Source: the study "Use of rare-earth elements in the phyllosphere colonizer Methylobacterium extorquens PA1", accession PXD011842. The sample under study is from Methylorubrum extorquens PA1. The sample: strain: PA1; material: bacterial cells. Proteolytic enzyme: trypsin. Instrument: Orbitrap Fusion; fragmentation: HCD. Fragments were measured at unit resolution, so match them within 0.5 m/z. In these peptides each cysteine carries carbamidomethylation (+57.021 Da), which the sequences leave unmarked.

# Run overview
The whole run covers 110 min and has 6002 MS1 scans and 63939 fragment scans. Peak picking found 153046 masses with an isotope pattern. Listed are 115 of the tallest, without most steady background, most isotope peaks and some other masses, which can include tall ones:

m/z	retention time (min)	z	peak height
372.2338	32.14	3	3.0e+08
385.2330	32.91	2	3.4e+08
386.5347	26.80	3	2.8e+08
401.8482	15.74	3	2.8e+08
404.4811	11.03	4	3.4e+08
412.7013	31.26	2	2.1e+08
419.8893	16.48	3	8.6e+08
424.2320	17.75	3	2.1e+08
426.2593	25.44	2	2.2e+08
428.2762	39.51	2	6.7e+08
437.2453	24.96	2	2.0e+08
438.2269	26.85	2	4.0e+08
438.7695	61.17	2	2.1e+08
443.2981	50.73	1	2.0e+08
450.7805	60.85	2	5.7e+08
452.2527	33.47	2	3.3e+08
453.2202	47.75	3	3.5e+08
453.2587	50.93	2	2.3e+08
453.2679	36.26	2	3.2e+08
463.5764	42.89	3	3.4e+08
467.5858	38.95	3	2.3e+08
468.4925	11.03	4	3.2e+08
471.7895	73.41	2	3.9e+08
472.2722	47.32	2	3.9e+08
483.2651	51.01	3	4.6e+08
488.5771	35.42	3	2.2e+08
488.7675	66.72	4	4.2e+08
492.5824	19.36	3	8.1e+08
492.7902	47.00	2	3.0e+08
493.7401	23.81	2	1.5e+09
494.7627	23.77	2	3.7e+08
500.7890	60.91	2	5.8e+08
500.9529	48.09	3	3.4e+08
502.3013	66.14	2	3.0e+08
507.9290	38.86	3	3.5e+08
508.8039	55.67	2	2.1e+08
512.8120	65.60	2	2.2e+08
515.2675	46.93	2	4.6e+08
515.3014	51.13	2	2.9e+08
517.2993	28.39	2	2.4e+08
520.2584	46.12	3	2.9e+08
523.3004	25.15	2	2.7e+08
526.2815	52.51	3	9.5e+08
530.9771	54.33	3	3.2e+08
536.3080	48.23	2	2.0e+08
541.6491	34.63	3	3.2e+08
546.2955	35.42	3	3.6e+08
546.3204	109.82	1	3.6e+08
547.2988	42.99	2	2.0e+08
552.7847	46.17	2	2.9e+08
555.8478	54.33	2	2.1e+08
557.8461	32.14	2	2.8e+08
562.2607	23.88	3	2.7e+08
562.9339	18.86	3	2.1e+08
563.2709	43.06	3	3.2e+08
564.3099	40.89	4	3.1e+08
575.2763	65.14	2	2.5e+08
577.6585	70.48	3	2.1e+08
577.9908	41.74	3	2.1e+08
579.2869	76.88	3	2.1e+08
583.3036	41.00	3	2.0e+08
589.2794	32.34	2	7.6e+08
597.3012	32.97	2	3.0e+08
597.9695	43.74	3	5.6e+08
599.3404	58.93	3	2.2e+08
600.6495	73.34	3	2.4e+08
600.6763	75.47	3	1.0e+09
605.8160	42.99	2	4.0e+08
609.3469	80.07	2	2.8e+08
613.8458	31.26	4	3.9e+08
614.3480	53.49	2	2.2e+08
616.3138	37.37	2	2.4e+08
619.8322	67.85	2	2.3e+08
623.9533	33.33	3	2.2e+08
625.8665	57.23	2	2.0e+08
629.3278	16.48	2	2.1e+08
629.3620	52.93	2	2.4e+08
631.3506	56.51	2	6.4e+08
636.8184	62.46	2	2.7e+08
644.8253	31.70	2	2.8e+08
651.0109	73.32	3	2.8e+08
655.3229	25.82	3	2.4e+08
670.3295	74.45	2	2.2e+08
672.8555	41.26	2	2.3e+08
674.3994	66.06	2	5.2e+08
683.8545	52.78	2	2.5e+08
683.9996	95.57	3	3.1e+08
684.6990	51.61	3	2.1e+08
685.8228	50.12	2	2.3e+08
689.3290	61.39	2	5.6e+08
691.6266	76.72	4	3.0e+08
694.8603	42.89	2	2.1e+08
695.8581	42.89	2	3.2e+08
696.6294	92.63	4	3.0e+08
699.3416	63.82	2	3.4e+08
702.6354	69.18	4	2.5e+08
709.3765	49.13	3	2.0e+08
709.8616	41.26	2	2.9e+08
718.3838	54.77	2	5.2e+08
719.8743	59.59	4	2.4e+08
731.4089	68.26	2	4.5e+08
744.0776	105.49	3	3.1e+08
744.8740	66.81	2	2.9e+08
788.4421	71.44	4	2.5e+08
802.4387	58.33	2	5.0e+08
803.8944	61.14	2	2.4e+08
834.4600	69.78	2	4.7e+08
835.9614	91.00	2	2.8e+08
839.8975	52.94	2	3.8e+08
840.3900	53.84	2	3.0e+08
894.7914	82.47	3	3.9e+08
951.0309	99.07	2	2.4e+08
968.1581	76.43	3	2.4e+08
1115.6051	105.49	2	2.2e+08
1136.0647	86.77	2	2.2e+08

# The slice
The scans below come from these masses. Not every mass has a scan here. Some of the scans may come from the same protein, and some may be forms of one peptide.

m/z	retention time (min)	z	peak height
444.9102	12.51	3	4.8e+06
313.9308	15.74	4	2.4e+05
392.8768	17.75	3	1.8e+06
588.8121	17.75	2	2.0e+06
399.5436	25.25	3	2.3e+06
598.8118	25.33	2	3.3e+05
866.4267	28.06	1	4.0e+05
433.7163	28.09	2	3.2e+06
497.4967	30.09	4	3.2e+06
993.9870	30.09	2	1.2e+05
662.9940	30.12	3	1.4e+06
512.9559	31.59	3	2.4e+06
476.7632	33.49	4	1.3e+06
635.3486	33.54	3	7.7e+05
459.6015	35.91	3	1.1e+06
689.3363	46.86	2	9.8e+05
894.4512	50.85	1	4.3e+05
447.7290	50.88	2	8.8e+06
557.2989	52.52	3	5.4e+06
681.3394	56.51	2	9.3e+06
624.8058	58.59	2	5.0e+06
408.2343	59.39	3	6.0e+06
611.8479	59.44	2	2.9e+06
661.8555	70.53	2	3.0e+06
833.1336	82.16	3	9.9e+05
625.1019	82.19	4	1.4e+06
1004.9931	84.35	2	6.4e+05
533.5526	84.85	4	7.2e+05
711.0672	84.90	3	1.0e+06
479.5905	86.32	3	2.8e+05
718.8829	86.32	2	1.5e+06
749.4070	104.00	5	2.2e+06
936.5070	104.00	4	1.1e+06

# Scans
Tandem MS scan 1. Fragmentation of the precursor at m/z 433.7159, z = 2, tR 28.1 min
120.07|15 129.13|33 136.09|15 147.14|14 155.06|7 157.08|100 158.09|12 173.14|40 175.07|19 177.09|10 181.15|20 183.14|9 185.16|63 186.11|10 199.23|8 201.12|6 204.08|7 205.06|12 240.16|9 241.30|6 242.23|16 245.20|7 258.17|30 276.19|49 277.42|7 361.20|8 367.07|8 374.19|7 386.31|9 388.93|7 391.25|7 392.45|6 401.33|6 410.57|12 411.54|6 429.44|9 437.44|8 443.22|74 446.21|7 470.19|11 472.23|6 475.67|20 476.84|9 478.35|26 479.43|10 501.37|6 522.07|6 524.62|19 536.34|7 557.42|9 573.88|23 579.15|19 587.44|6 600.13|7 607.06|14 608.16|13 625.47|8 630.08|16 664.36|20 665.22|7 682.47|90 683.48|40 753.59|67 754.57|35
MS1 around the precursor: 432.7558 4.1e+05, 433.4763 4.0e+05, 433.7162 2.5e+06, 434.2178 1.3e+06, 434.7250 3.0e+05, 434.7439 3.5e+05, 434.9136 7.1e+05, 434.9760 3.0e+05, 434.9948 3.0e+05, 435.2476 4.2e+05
Suggested sequence: IAGFSDEK
Conf.: 0.99
Interpreted peaks: 120.07: imm(F) | 129.13: y1-H2O | 147.14: y1 | 157.08: a2 | 185.16: b2 | 242.23: b3 | 258.17: y2-H2O | 276.19: y2 | 374.19: y3-NH3 | 391.25: y3 | 478.35: y4 | 479.43: y4 iso1 | 625.47: y5 | 664.36: y6-H2O | 665.22: y6-H2O iso1 | 682.47: y6 | 683.48: y6 iso1 | 753.59: y7 | 754.57: y7 iso1

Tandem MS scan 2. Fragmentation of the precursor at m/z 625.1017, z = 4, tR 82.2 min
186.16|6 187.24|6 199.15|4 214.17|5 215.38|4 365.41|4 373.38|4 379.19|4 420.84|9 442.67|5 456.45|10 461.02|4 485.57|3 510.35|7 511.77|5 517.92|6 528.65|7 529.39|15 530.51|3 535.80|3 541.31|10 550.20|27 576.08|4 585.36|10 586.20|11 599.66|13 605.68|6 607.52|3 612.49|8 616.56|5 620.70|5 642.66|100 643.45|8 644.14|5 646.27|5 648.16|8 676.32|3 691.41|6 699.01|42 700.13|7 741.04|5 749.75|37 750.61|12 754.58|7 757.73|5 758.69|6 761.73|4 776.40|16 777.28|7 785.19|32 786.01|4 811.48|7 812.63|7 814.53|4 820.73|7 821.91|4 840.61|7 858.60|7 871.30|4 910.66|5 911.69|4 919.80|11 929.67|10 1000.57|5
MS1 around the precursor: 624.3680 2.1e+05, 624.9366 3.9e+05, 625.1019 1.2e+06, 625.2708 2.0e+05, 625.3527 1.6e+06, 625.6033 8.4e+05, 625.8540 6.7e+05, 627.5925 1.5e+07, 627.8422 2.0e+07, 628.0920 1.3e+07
Suggested sequence: KGETLIDTAATLNAMRPDIIVVR
Conf.: 0.99
Interpreted peaks: 186.16: b2 | 373.38: y3 | 529.39: b5 | 530.51: b5 iso1 | 550.20: y9^2 | 585.36: y10^2 | 599.66: y5 | 642.66: y11^2 or b6 | 699.01: y12^2 | 749.75: y13^2 | 776.40: y14-H2O^2 or y14-NH3^2 | 785.19: y14^2 | 820.73: y15^2 | 840.61: b8-H2O | 858.60: b8 | 871.30: y16^2 | 919.80: y17-H2O^2 | 929.67: b9 | 1000.57: b10

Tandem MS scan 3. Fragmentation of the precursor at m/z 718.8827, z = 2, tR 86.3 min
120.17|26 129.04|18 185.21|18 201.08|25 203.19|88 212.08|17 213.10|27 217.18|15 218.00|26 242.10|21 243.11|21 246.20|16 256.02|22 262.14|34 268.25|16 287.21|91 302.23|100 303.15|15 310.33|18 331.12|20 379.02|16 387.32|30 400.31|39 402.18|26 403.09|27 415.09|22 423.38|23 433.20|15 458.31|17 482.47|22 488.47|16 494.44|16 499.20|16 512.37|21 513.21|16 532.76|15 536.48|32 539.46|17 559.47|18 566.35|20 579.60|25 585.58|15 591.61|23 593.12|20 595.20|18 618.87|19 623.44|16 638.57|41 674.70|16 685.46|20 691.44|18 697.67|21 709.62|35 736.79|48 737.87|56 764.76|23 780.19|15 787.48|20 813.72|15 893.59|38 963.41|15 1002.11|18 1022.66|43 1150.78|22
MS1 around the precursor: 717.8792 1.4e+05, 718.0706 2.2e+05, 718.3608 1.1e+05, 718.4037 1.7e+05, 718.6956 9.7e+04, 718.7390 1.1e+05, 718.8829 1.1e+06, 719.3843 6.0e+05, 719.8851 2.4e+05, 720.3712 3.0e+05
Suggested sequence: MAVLEALATHLPNG
Conf.: 0.99
Interpreted peaks: 185.21: b2-H2O | 203.19: b2 | 287.21: y3 | 302.23: b3 | 387.32: a4 | 400.31: y4 | 638.57: y6 | 691.44: y7-H2O | 893.59: y9 | 1022.66: y10 | 1150.78: b11

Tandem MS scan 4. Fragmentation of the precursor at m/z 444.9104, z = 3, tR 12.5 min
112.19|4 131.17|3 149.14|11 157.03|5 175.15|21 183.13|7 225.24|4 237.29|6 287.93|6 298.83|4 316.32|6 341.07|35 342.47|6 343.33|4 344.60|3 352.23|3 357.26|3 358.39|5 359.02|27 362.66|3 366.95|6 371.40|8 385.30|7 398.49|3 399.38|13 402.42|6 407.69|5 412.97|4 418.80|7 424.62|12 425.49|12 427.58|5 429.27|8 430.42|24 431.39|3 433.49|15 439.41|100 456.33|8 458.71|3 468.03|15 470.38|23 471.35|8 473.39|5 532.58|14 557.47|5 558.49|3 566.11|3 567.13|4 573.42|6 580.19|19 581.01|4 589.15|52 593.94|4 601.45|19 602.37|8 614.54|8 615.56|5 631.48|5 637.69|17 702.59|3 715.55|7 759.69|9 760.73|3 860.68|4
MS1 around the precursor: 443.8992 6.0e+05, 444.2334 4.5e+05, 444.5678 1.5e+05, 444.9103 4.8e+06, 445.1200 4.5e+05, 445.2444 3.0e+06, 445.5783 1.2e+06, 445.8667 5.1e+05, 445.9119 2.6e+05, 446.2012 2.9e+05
Suggested sequence: RIEAMTGTAARR
Conf.: 0.99
Interpreted peaks: 175.15: y1 | 237.29: y4^2 | 316.32: y6^2 | 366.95: y7^2 | 385.30: y3-NH3 | 399.38: b3 | 402.42: y3 | 456.33: y4-NH3 | 468.03: y9^2 | 470.38: b4 | 471.35: b4 iso1 | 473.39: y4 | 532.58: y10^2 | 557.47: y5-NH3 | 580.19: b11^2 or y11-H2O^2 | 589.15: y11^2 | 601.45: b5 | 602.37: b5 iso1 | 631.48: y6 | 702.59: b6 | 715.55: y7-NH3 | 860.68: b8

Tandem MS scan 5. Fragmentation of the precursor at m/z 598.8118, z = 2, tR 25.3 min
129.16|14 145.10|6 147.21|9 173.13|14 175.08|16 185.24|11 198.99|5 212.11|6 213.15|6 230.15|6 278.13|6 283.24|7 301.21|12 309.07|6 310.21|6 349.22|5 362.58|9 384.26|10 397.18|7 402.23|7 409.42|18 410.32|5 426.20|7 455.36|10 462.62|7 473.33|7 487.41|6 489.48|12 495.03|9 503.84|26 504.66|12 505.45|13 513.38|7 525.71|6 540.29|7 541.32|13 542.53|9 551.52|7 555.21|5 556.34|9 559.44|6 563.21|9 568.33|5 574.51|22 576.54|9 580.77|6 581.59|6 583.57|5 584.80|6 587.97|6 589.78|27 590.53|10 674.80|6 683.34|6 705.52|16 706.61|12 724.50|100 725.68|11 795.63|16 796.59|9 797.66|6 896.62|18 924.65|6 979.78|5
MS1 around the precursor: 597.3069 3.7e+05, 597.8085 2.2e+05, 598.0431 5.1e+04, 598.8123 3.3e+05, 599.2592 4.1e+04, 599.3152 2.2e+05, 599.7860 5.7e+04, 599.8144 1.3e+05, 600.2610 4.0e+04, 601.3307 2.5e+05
Suggested sequence: TAQTAPAFPHR
Conf.: 0.99
Interpreted peaks: 145.10: a2 | 173.13: b2 | 175.08: y1 | 283.24: b3-H2O | 301.21: b3 | 384.26: b4-H2O | 402.23: b4 | 409.42: y3 | 410.32: y3 iso1 | 455.36: b5-H2O | 473.33: b5 | 556.34: y4 | 589.78: p-H2O^2 | 724.50: y6 | 725.68: y6 iso1 | 795.63: y7 | 796.59: y7 iso1 | 896.62: y8

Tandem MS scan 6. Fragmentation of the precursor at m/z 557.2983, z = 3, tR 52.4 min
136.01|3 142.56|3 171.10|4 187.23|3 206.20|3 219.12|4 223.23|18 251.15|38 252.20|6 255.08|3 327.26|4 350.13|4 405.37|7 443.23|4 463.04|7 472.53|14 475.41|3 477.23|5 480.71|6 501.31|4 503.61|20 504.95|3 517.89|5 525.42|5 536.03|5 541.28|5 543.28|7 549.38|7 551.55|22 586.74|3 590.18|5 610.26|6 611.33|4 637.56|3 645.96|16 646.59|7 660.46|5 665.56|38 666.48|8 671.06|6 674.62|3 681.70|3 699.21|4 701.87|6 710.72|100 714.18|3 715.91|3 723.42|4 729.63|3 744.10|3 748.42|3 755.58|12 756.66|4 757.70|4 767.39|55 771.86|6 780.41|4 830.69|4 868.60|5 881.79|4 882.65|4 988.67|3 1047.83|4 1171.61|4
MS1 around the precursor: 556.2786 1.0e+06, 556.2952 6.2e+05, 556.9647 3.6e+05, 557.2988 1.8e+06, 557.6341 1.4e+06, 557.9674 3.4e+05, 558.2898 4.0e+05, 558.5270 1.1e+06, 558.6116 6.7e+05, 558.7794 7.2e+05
Suggested sequence: HLELLGARDPVMYR
Conf.: 0.65
Interpreted peaks: 136.01: imm(Y) | 223.23: a2 | 251.15: b2 | 503.61: b9^2 | 551.55: p-H2O^3 | 645.96: y11^2 | 665.56: y5 | 666.48: y5 iso1 | 710.72: y12^2 | 748.42: b13^2 | 767.39: y13^2 | 780.41: y6

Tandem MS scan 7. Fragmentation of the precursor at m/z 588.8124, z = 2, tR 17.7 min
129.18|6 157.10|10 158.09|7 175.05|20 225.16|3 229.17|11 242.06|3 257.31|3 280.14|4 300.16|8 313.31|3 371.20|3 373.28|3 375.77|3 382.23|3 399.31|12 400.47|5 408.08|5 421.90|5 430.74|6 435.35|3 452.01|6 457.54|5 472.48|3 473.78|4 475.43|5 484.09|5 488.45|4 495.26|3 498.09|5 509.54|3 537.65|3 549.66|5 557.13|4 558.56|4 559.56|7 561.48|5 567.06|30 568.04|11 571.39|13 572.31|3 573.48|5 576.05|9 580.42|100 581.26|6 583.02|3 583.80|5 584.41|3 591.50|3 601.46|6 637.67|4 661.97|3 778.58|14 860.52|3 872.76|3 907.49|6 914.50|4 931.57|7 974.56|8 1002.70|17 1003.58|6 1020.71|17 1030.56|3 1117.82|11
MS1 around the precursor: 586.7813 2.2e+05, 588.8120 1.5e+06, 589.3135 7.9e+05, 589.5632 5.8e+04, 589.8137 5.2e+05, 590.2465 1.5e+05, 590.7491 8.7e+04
Against scan 4, the neutral mass is about 156.10 Da lighter. Recurring here: scan 4's b3, b5, b8 and y1. Shifted by that mass: that scan's y6 to 475.43 (y5 here).
Suggested sequence: RIEAMTGTAAR
Conf.: 0.99
Interpreted peaks: 129.18: a1 | 157.10: y1-H2O | 175.05: y1 | 229.17: y2-NH3 or y5-H2O^2 | 300.16: y3-NH3 | 382.23: b3-NH3 | 399.31: b3 | 475.43: y5 | 584.41: b5-NH3 | 601.46: b5 | 778.58: y8 | 860.52: b8 | 907.49: y9 | 914.50: b9-NH3 | 931.57: b9 | 1002.70: b10 | 1020.71: y10

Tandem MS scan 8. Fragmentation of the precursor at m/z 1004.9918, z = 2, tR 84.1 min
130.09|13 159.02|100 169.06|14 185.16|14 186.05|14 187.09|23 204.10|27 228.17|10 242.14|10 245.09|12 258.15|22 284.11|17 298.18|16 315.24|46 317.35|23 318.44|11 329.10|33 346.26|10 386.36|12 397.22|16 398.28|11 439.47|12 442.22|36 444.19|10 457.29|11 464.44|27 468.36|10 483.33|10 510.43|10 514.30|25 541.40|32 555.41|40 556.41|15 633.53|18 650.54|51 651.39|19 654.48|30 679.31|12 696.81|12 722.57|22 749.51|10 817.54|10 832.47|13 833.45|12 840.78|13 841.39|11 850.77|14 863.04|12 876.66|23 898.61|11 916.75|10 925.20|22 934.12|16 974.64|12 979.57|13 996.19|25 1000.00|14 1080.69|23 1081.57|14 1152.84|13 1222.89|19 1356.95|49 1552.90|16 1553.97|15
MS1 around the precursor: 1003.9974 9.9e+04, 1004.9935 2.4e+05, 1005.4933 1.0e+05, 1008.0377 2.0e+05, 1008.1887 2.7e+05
Suggested sequence: AAWQGSGEAATETVWFGIK
Conf.: 0.99
Interpreted peaks: 159.02: imm(W) | 317.35: y3 | 329.10: b3 | 439.47: b4-H2O | 457.29: b4 | 464.44: y4 | 514.30: b5 | 633.53: y5-NH3 | 650.54: y5 | 651.39: y5 iso1 | 749.51: y6 | 841.39: b9-NH3 or y16^2 | 850.77: y7 | 934.12: y17^2 | 979.57: y8 | 996.19: p-H2O^2 | 1080.69: y9 | 1081.57: y9 iso1 | 1222.89: y11 | 1552.90: y15 | 1553.97: y15 iso1

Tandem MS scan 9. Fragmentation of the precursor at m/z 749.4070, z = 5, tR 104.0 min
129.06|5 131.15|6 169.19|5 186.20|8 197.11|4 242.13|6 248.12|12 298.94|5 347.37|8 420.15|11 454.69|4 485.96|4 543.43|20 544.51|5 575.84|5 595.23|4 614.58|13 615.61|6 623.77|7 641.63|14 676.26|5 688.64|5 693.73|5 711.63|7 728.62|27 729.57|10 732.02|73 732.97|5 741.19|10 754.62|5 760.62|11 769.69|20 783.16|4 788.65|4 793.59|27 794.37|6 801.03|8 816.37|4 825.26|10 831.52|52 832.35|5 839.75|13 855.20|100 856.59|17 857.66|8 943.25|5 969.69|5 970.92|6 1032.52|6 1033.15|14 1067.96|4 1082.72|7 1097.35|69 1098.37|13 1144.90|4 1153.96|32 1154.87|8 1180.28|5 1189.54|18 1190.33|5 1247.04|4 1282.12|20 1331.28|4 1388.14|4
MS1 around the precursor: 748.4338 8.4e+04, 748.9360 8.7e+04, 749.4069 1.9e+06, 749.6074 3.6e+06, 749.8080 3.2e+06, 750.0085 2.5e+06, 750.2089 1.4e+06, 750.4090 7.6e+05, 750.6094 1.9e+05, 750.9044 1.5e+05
Suggested sequence: FDISHPKPIDEAELSRVEEIANAVLLQNAPVVTK
Conf.: 0.99
Interpreted peaks: 248.12: y2 | 347.37: y3 | 543.43: y5 | 544.51: y5 iso1 | 575.84: b10^2 | 614.58: y6 | 615.61: y6 iso1 | 728.62: y7 | 729.57: y7 iso1 | 732.02: b19^3 | 769.69: b20^3 | 825.26: b7 or b22-H2O^3 | 831.52: b22^3 | 855.20: b23^3 | 856.59: y8 | 857.66: y8 iso1 | 969.69: y9 | 1082.72: y10 | 1097.35: b19^2 | 1153.96: b20^2 | 1180.28: b21-H2O^2 | 1189.54: b21^2 | 1282.12: b23^2 | 1331.28: b24^2 | 1388.14: b25^2

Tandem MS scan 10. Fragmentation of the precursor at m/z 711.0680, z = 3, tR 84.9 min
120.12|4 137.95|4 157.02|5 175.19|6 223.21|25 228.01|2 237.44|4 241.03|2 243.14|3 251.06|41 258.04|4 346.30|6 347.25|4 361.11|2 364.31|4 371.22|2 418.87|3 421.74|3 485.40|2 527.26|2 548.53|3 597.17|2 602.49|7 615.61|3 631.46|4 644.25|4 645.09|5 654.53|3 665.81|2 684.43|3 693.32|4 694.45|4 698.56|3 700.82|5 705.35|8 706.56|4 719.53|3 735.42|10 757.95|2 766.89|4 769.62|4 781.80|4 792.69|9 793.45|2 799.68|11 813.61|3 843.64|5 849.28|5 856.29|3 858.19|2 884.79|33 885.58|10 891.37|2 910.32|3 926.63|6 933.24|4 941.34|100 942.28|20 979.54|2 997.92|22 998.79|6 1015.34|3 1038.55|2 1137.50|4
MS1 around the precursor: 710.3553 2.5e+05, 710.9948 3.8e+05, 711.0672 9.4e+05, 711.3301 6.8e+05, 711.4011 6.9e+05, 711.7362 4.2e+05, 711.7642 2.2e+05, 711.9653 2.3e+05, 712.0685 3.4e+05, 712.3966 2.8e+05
Suggested sequence: HLLGIEGLSRPDIEALLER
Conf.: 0.99
Interpreted peaks: 175.19: y1 | 223.21: a2 | 251.06: b2 | 346.30: b3-H2O | 364.31: b3 | 645.09: b12^2 | 792.69: b15-H2O^2 | 799.68: y14^2 | 843.64: y7 | 858.19: b16^2 | 884.79: y16^2 | 941.34: y17^2 | 997.92: y18^2

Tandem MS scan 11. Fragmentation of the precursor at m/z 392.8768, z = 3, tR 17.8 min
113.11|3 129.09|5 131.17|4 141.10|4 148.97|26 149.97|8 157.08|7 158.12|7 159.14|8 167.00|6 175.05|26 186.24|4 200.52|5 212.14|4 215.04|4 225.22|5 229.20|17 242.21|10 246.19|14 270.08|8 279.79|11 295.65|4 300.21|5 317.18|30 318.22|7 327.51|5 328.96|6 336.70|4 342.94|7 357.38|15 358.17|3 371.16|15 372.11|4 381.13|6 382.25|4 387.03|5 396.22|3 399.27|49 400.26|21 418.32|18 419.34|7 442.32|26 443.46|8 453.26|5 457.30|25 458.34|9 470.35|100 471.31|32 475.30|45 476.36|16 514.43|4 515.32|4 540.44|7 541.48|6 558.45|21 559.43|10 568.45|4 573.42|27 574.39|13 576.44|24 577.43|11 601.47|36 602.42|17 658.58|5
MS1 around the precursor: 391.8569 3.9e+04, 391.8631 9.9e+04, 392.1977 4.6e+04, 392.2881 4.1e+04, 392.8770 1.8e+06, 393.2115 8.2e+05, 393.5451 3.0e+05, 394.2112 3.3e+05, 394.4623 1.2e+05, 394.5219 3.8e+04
Same neutral mass as scan 7, at another charge and at about the same time. Shared peaks include that scan's b3, b5, y1 and y5.
Suggested sequence: RIEAMTGTAAR
Conf.: 0.99
Interpreted peaks: 158.12: y1-NH3 | 175.05: y1 | 229.20: y2-NH3 or y5-H2O^2 | 242.21: a2 | 246.19: y2 | 270.08: b2 | 279.79: y6-H2O^2 | 300.21: y3-NH3 | 317.18: y3 | 399.27: b3 | 418.32: y4 | 419.34: y4 iso1 | 442.32: a4 | 453.26: b4-NH3 | 457.30: b9-H2O^2 or y5-H2O | 470.35: b4 | 471.31: b4 iso1 | 475.30: y5 | 476.36: y5 iso1 | 576.44: y6 | 577.43: y6 iso1 | 601.47: b5 | 602.42: b5 iso1

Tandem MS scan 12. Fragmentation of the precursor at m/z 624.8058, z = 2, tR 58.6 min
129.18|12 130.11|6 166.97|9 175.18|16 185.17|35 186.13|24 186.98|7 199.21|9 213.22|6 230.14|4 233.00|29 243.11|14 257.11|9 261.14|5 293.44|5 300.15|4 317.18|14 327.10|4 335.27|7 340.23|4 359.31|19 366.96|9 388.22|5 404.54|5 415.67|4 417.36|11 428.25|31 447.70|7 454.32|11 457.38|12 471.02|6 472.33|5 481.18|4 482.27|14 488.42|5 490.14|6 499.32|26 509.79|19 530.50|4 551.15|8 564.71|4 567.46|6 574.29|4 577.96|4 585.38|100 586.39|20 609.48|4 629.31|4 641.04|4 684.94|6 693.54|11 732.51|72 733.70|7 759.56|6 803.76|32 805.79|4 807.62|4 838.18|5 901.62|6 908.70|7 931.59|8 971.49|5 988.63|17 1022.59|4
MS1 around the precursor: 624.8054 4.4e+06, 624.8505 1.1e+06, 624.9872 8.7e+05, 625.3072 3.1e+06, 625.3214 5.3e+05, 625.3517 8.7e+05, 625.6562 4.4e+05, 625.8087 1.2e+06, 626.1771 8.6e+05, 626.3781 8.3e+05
Suggested sequence: EMGQAFPELAR
Conf.: 0.99
Interpreted peaks: 175.18: y1 | 243.11: b2-H2O | 261.14: b2 | 293.44: y5^2 | 300.15: b3-H2O | 359.31: y3 | 366.96: y6^2 | 428.25: b4-H2O | 457.38: y8-H2O^2 | 488.42: y4 | 499.32: b5-H2O | 567.46: y5-H2O | 585.38: y5 | 586.39: y5 iso1 | 732.51: y6 | 733.70: y6 iso1 | 803.76: y7 | 931.59: y8 | 971.49: y9-NH3 | 988.63: y9

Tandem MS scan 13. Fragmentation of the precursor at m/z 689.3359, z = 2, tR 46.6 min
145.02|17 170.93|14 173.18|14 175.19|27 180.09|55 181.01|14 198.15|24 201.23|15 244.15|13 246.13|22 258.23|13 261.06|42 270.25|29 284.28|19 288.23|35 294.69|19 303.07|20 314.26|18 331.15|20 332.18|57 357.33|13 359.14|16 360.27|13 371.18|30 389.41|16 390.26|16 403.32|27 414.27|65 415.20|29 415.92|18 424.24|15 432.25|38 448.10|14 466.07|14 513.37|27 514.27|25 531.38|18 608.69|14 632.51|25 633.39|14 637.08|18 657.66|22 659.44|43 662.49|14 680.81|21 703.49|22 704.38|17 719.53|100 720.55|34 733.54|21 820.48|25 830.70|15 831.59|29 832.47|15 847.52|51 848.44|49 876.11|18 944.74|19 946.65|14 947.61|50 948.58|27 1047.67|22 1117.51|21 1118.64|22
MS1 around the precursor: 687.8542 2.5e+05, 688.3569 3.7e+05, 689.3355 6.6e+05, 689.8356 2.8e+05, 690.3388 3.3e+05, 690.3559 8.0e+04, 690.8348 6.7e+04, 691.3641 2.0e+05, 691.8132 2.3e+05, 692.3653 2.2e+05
Suggested sequence: LM[Oxidation]AVDEAIESGAR
Conf.: 0.99
Interpreted peaks: 175.19: y1 | 246.13: y2 | 261.06: b2 | 303.07: y3 | 314.26: b3-H2O | 332.18: b3 | 390.26: y4 | 403.32: a4 | 632.51: y6 | 703.49: y7 | 947.61: y9 | 948.58: y9 iso1 | 1117.51: y11

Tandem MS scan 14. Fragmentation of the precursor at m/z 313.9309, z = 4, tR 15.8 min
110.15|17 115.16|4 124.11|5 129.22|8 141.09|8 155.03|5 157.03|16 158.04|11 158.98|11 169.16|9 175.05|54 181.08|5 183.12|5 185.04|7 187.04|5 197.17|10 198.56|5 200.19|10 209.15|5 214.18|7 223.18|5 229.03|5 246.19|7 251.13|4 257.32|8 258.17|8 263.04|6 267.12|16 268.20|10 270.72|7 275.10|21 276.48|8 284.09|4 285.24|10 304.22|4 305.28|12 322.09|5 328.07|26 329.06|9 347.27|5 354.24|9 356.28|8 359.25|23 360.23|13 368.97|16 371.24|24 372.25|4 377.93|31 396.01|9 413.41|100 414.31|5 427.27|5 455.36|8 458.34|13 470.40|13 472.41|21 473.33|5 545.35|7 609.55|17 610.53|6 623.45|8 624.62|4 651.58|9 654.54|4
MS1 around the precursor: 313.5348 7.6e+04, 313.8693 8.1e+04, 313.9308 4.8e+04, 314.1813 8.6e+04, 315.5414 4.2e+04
Suggested sequence: HHAAGAVHLLAR
Conf.: 0.99
Interpreted peaks: 110.15: imm(H) | 157.03: y1-H2O | 175.05: y1 | 246.19: y2 | 275.10: b2 | 305.28: y5^2 | 328.07: b3-H2O | 359.25: y3 | 455.36: y4-NH3 | 472.41: y4 | 473.33: y4 iso1 | 545.35: b6 | 609.55: y5 | 610.53: y5 iso1

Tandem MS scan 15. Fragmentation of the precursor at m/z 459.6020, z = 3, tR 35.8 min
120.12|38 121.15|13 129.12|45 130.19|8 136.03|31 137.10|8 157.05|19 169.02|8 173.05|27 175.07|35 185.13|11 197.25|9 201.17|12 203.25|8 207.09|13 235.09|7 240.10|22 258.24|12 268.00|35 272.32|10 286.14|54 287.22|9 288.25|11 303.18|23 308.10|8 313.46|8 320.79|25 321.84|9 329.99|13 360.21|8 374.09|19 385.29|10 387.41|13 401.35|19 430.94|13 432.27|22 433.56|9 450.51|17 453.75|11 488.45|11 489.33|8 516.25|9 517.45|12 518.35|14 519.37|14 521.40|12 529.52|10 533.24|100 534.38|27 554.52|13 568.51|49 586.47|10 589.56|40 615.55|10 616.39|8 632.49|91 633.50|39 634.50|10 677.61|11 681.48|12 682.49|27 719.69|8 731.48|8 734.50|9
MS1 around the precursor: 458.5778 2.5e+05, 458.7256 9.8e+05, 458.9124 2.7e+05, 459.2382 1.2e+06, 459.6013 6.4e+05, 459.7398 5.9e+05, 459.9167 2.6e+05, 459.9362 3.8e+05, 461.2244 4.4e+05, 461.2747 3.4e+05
Suggested sequence: KIAGFSDEKIIR
Conf.: 0.99
Interpreted peaks: 120.12: imm(F) | 157.05: y1-H2O or b3^2 | 175.07: y1 | 288.25: y2 | 360.21: b7^2 | 387.41: y6^2 | 401.35: y3 | 430.94: y7^2 | 453.75: p-H2O^3 | 517.45: b5 | 529.52: y4 | 533.24: y9^2 | 568.51: y10^2

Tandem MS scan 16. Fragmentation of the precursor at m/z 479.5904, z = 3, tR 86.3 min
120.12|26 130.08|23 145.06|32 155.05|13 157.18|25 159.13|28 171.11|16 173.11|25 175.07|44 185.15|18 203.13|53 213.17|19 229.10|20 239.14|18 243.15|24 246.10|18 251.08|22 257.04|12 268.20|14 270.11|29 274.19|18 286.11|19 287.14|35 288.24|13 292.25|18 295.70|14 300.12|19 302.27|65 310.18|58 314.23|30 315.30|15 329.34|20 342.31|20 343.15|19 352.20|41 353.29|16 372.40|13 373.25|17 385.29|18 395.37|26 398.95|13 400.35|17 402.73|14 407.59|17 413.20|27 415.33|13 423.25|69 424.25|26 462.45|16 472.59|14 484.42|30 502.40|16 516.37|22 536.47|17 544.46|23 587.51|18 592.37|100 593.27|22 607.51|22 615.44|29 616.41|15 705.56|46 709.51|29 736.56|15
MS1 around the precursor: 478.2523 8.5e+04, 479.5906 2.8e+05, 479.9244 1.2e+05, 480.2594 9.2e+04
Same neutral mass as scan 3, at another charge and at about the same time. Recurring here: that scan's b2, b3, y3 and y4.
Suggested sequence: MAVLEALATHLPNG
Conf.: 0.99
Interpreted peaks: 175.07: a2 | 185.15: b2-H2O | 203.13: b2 | 274.19: a3 | 287.14: y3 | 302.27: b3 | 400.35: y4 | 415.33: b4 | 544.46: b5 | 615.44: b6 | 616.41: b6 iso1 | 709.51: y7

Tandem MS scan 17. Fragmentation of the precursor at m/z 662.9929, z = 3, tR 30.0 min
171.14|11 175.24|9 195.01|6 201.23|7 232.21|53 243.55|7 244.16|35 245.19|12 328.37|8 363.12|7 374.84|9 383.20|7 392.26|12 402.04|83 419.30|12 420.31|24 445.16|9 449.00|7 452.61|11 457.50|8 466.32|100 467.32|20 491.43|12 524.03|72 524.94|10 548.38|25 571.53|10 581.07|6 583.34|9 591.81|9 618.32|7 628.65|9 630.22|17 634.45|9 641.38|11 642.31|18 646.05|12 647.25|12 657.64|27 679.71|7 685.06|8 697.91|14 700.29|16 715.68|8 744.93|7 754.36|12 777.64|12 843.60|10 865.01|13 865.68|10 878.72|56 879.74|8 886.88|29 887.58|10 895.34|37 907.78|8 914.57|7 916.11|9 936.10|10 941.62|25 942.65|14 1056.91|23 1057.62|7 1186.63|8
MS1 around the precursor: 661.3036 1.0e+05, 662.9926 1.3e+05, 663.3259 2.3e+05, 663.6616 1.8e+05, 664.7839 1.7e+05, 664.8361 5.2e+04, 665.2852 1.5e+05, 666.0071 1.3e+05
Suggested sequence: VVSMGRPVDDEGREVEGR
Conf.: 0.99
Interpreted peaks: 171.14: a2 | 175.24: y1 | 232.21: y2 | 402.04: y7^2 | 466.32: y8^2 | 524.03: y9^2 | 630.22: b6 or y17^3 | 679.71: y12^2 | 700.29: b13^2 | 878.72: b16^2 | 895.34: y16^2 | 914.57: y8-NH3 | 941.62: b9 | 942.65: b9 iso1

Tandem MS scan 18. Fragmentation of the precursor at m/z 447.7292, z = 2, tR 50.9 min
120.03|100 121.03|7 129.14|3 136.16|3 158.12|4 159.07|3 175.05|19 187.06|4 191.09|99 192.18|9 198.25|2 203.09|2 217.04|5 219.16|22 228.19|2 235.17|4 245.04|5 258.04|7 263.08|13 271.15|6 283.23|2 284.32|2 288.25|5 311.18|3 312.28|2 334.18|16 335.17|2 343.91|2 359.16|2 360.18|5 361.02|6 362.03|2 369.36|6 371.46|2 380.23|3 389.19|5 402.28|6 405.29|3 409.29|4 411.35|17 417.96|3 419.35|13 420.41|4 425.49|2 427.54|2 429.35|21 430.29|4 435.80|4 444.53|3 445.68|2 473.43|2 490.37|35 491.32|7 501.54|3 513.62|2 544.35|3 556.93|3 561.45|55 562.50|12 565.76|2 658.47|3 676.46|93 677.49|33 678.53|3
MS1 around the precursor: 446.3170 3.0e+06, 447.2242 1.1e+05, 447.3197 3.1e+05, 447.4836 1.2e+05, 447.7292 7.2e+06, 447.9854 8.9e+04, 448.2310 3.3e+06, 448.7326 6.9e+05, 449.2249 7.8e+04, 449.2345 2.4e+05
Suggested sequence: AFDAAMLR
Conf.: 0.99
Interpreted peaks: 120.03: imm(F) | 158.12: y1-NH3 | 175.05: y1 | 191.09: a2 | 219.16: b2 | 288.25: y2 | 334.18: b3 | 402.28: y3-NH3 | 405.29: b4 | 419.35: y3 | 420.41: y3 iso1 | 490.37: y4 | 491.32: y4 iso1 | 544.35: y5-NH3 | 561.45: y5 | 562.50: y5 iso1 | 658.47: y6-H2O | 676.46: y6 | 677.49: y6 iso1

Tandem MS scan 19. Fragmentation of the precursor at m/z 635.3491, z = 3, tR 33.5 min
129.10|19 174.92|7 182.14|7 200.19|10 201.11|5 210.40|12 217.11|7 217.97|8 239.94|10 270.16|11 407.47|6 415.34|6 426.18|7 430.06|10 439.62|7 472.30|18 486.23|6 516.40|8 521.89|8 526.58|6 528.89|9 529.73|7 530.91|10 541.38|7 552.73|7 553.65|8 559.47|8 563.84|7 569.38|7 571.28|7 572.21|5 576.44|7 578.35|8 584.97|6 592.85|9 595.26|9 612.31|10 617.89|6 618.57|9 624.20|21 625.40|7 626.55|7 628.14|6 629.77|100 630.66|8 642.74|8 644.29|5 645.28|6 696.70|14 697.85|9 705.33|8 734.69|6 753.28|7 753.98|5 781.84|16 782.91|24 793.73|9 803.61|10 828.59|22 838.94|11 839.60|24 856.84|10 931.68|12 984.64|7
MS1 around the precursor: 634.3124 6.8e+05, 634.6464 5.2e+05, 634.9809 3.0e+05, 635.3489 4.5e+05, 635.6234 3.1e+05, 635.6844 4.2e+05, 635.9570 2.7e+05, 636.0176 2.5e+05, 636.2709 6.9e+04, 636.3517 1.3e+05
Suggested sequence: QVLGDHVAQKGSLVAPER
Conf.: 0.95
Interpreted peaks: 200.19: a2 | 472.30: y4 | 571.28: y5 | 578.35: y11^2 | 592.85: y17^3 | 628.14: y12^2 | 629.77: p-H2O^3 | 696.70: y13^2 | 753.98: y14^2 | 782.91: y15^2 | 828.59: y8 | 838.94: y16^2

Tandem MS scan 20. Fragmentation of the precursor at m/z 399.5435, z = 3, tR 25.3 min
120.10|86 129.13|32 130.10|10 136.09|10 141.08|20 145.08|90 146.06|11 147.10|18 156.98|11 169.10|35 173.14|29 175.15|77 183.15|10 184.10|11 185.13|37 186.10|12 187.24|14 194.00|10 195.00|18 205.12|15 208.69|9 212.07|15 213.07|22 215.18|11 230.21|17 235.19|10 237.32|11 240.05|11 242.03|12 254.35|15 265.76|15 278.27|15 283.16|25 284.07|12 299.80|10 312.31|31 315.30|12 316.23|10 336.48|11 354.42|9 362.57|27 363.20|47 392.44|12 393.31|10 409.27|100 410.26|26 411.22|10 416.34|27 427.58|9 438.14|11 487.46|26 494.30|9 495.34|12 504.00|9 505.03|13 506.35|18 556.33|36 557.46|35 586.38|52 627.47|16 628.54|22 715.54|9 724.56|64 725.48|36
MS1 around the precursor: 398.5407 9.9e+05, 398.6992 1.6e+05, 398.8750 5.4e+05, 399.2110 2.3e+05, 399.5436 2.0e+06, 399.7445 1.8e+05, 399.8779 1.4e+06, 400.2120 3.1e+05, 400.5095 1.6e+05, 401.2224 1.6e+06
Same neutral mass as scan 5, at another charge and at about the same time. The peaks in common include that scan's b2, y1, y3, y4 and y6.
Suggested sequence: TAQTAPAFPHR
Conf.: 0.99
Interpreted peaks: 120.10: imm(F) | 145.08: a2 | 173.14: b2 | 175.15: y1 | 237.32: b5^2 | 283.16: b3-H2O | 312.31: y2 | 363.20: y6^2 | 409.27: y3 | 410.26: y3 iso1 | 556.33: y4 | 627.47: y5 | 724.56: y6 | 725.48: y6 iso1

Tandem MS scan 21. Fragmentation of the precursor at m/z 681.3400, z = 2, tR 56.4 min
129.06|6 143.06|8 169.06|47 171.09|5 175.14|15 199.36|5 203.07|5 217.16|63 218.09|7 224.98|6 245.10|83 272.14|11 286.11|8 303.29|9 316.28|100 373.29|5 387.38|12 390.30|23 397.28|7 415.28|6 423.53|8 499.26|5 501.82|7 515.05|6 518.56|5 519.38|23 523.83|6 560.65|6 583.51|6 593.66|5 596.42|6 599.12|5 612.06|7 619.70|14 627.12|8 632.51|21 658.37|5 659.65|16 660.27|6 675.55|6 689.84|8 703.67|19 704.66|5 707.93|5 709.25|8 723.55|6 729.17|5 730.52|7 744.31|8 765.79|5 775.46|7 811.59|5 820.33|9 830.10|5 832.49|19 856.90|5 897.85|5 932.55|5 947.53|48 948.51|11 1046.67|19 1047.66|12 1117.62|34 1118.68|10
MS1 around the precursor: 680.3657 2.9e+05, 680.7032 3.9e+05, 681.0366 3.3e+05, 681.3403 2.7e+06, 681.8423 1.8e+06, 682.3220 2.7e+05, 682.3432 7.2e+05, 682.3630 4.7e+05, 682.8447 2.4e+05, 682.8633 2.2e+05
Compared with scan 13, the neutral mass is about 15.99 Da lighter. Recurring here: that scan's y1, y3, y4, y6, y7, y9 and y11. Moved by the same mass: scan 13's b2 to 245.10, b3 to 316.28.
Suggested sequence: LMAVDEAIESGAR
Conf.: 0.99
Interpreted peaks: 175.14: y1 | 217.16: a2 | 245.10: b2 | 303.29: y3 | 316.28: b3 | 373.29: y4-NH3 | 387.38: a4 | 390.30: y4 | 397.28: b4-H2O | 415.28: b4 | 519.38: y5 | 523.83: y10^2 | 632.51: y6 | 703.67: y7 | 704.66: y7 iso1 | 730.52: b7 | 832.49: y8 | 947.53: y9 | 948.51: y9 iso1 | 1046.67: y10 | 1047.66: y10 iso1 | 1117.62: y11 | 1118.68: y11 iso1

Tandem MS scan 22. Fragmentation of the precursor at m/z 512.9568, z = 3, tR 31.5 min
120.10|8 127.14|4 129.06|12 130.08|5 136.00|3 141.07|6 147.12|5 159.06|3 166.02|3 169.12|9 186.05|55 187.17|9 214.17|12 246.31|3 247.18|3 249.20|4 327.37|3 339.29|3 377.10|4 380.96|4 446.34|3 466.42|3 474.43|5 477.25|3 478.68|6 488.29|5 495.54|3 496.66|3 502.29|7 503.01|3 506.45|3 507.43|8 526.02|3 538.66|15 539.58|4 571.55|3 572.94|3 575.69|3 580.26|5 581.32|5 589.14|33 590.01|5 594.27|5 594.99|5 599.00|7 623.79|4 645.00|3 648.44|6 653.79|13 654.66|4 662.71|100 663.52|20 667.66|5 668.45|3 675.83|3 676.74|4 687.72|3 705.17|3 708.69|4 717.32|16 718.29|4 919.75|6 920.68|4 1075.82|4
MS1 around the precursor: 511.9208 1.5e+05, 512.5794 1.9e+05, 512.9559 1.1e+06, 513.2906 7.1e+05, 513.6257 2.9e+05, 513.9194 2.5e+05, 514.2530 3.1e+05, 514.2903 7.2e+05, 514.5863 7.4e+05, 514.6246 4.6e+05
Suggested sequence: NVFTGVEKRPYVK
Conf.: 0.99
Interpreted peaks: 120.10: imm(F) | 129.06: y1-H2O | 147.12: y1 | 186.05: a2 | 214.17: b2 | 246.31: y2 | 502.29: b5-NH3 | 506.45: y4 | 538.66: y9^2 | 589.14: y10^2 | 653.79: y11-H2O^2 or y11-NH3^2 | 662.71: y11^2 or y5 | 919.75: y7 | 920.68: y7 iso1 | 1075.82: y9

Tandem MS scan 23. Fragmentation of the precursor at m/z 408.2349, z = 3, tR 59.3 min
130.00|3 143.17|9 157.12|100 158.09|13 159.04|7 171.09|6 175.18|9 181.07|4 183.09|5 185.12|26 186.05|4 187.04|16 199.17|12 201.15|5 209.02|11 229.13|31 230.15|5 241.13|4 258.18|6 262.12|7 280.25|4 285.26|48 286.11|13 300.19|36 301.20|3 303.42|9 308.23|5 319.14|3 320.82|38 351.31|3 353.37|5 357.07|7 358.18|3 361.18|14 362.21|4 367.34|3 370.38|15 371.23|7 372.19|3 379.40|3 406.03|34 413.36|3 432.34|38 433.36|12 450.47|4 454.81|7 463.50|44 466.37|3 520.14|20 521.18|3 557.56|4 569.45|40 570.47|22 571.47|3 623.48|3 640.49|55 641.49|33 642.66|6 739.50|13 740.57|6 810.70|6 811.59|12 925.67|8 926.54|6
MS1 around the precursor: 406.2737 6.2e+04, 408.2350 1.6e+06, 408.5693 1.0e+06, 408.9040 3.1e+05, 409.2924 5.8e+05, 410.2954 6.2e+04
Suggested sequence: ALIDAVAHAVSR
Conf.: 0.99
Interpreted peaks: 157.12: a2 or y1-H2O | 175.18: y1 | 185.12: b2 | 262.12: y2 | 280.25: b3-H2O | 285.26: y5^2 | 320.82: y6^2 | 361.18: y3 | 362.21: y3 iso1 | 370.38: y7^2 | 406.03: y8^2 | 413.36: b4 | 432.34: y4 | 433.36: y4 iso1 | 463.50: y9^2 | 466.37: b5-H2O | 520.14: y10^2 | 569.45: y5 | 640.49: y6 | 739.50: y7 | 740.57: y7 iso1 | 810.70: y8 | 925.67: y9 | 926.54: y9 iso1

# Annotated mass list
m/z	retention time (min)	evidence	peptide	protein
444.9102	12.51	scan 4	RIEAMTGTAARR	alaS
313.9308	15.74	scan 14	HHAAGAVHLLAR	pyrB
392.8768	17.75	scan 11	RIEAMTGTAAR	alaS
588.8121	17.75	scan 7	RIEAMTGTAAR	alaS
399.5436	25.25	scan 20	TAQTAPAFPHR	pyrB
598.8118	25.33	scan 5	TAQTAPAFPHR	pyrB
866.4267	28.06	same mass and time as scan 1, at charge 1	IAGFSDEK	alaS
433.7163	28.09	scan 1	IAGFSDEK	alaS
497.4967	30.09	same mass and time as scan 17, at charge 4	VVSMGRPVDDEGREVEGR	alaS
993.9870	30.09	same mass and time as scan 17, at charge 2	VVSMGRPVDDEGREVEGR	alaS
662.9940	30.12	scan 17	VVSMGRPVDDEGREVEGR	alaS
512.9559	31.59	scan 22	NVFTGVEKRPYVK	alaS
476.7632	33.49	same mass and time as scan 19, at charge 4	QVLGDHVAQKGSLVAPER	alaS
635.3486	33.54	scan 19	QVLGDHVAQKGSLVAPER	alaS
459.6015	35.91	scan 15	KIAGFSDEKIIR	alaS
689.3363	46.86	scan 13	LM[Oxidation]AVDEAIESGAR	alaS
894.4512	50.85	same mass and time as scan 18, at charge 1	AFDAAMLR	alaS
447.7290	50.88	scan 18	AFDAAMLR	alaS
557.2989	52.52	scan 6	HLELLGARDPVMYR (uncertain)	alaS, if the peptide is right
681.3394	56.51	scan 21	LMAVDEAIESGAR	alaS
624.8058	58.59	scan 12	EMGQAFPELAR	alaS
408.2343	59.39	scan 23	ALIDAVAHAVSR	alaS
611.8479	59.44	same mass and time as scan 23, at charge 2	ALIDAVAHAVSR	alaS
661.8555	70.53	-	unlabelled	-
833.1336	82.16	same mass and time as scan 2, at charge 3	KGETLIDTAATLNAMRPDIIVVR	pyrB
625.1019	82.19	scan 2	KGETLIDTAATLNAMRPDIIVVR	pyrB
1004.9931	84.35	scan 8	AAWQGSGEAATETVWFGIK	alaS
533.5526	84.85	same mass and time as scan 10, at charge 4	HLLGIEGLSRPDIEALLER	pyrB
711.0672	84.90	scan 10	HLLGIEGLSRPDIEALLER	pyrB
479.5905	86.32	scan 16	MAVLEALATHLPNG	pyrB
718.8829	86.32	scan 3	MAVLEALATHLPNG	pyrB
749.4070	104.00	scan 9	FDISHPKPIDEAELSRVEEIANAVLLQNAPVVTK	alaS
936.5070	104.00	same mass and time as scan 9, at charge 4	FDISHPKPIDEAELSRVEEIANAVLLQNAPVVTK	alaS

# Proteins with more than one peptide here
- Scans 1, 4, 7, 8, 9, 11, 12, 13, 15, 17, 18, 19, 21, 22 and 23: 13 peptides of Alanine--tRNA ligase (alaS, A9W5Y4, Methylorubrum extorquens). These scans cover residues 48-60, 142-153, 252-263, 333-343, 417-424, 431-449, 576-593, 596-642, 655-672 and 709-720 of its 891 residues. Scan 6 may belong here too.
- Scans 2, 3, 5, 10, 14, 16 and 20: 5 peptides of Aspartate carbamoyltransferase catalytic subunit (pyrB, A9W737, Methylorubrum extorquens). These scans cover residues 2-31, 92-126 and 302-315 of its 315 residues.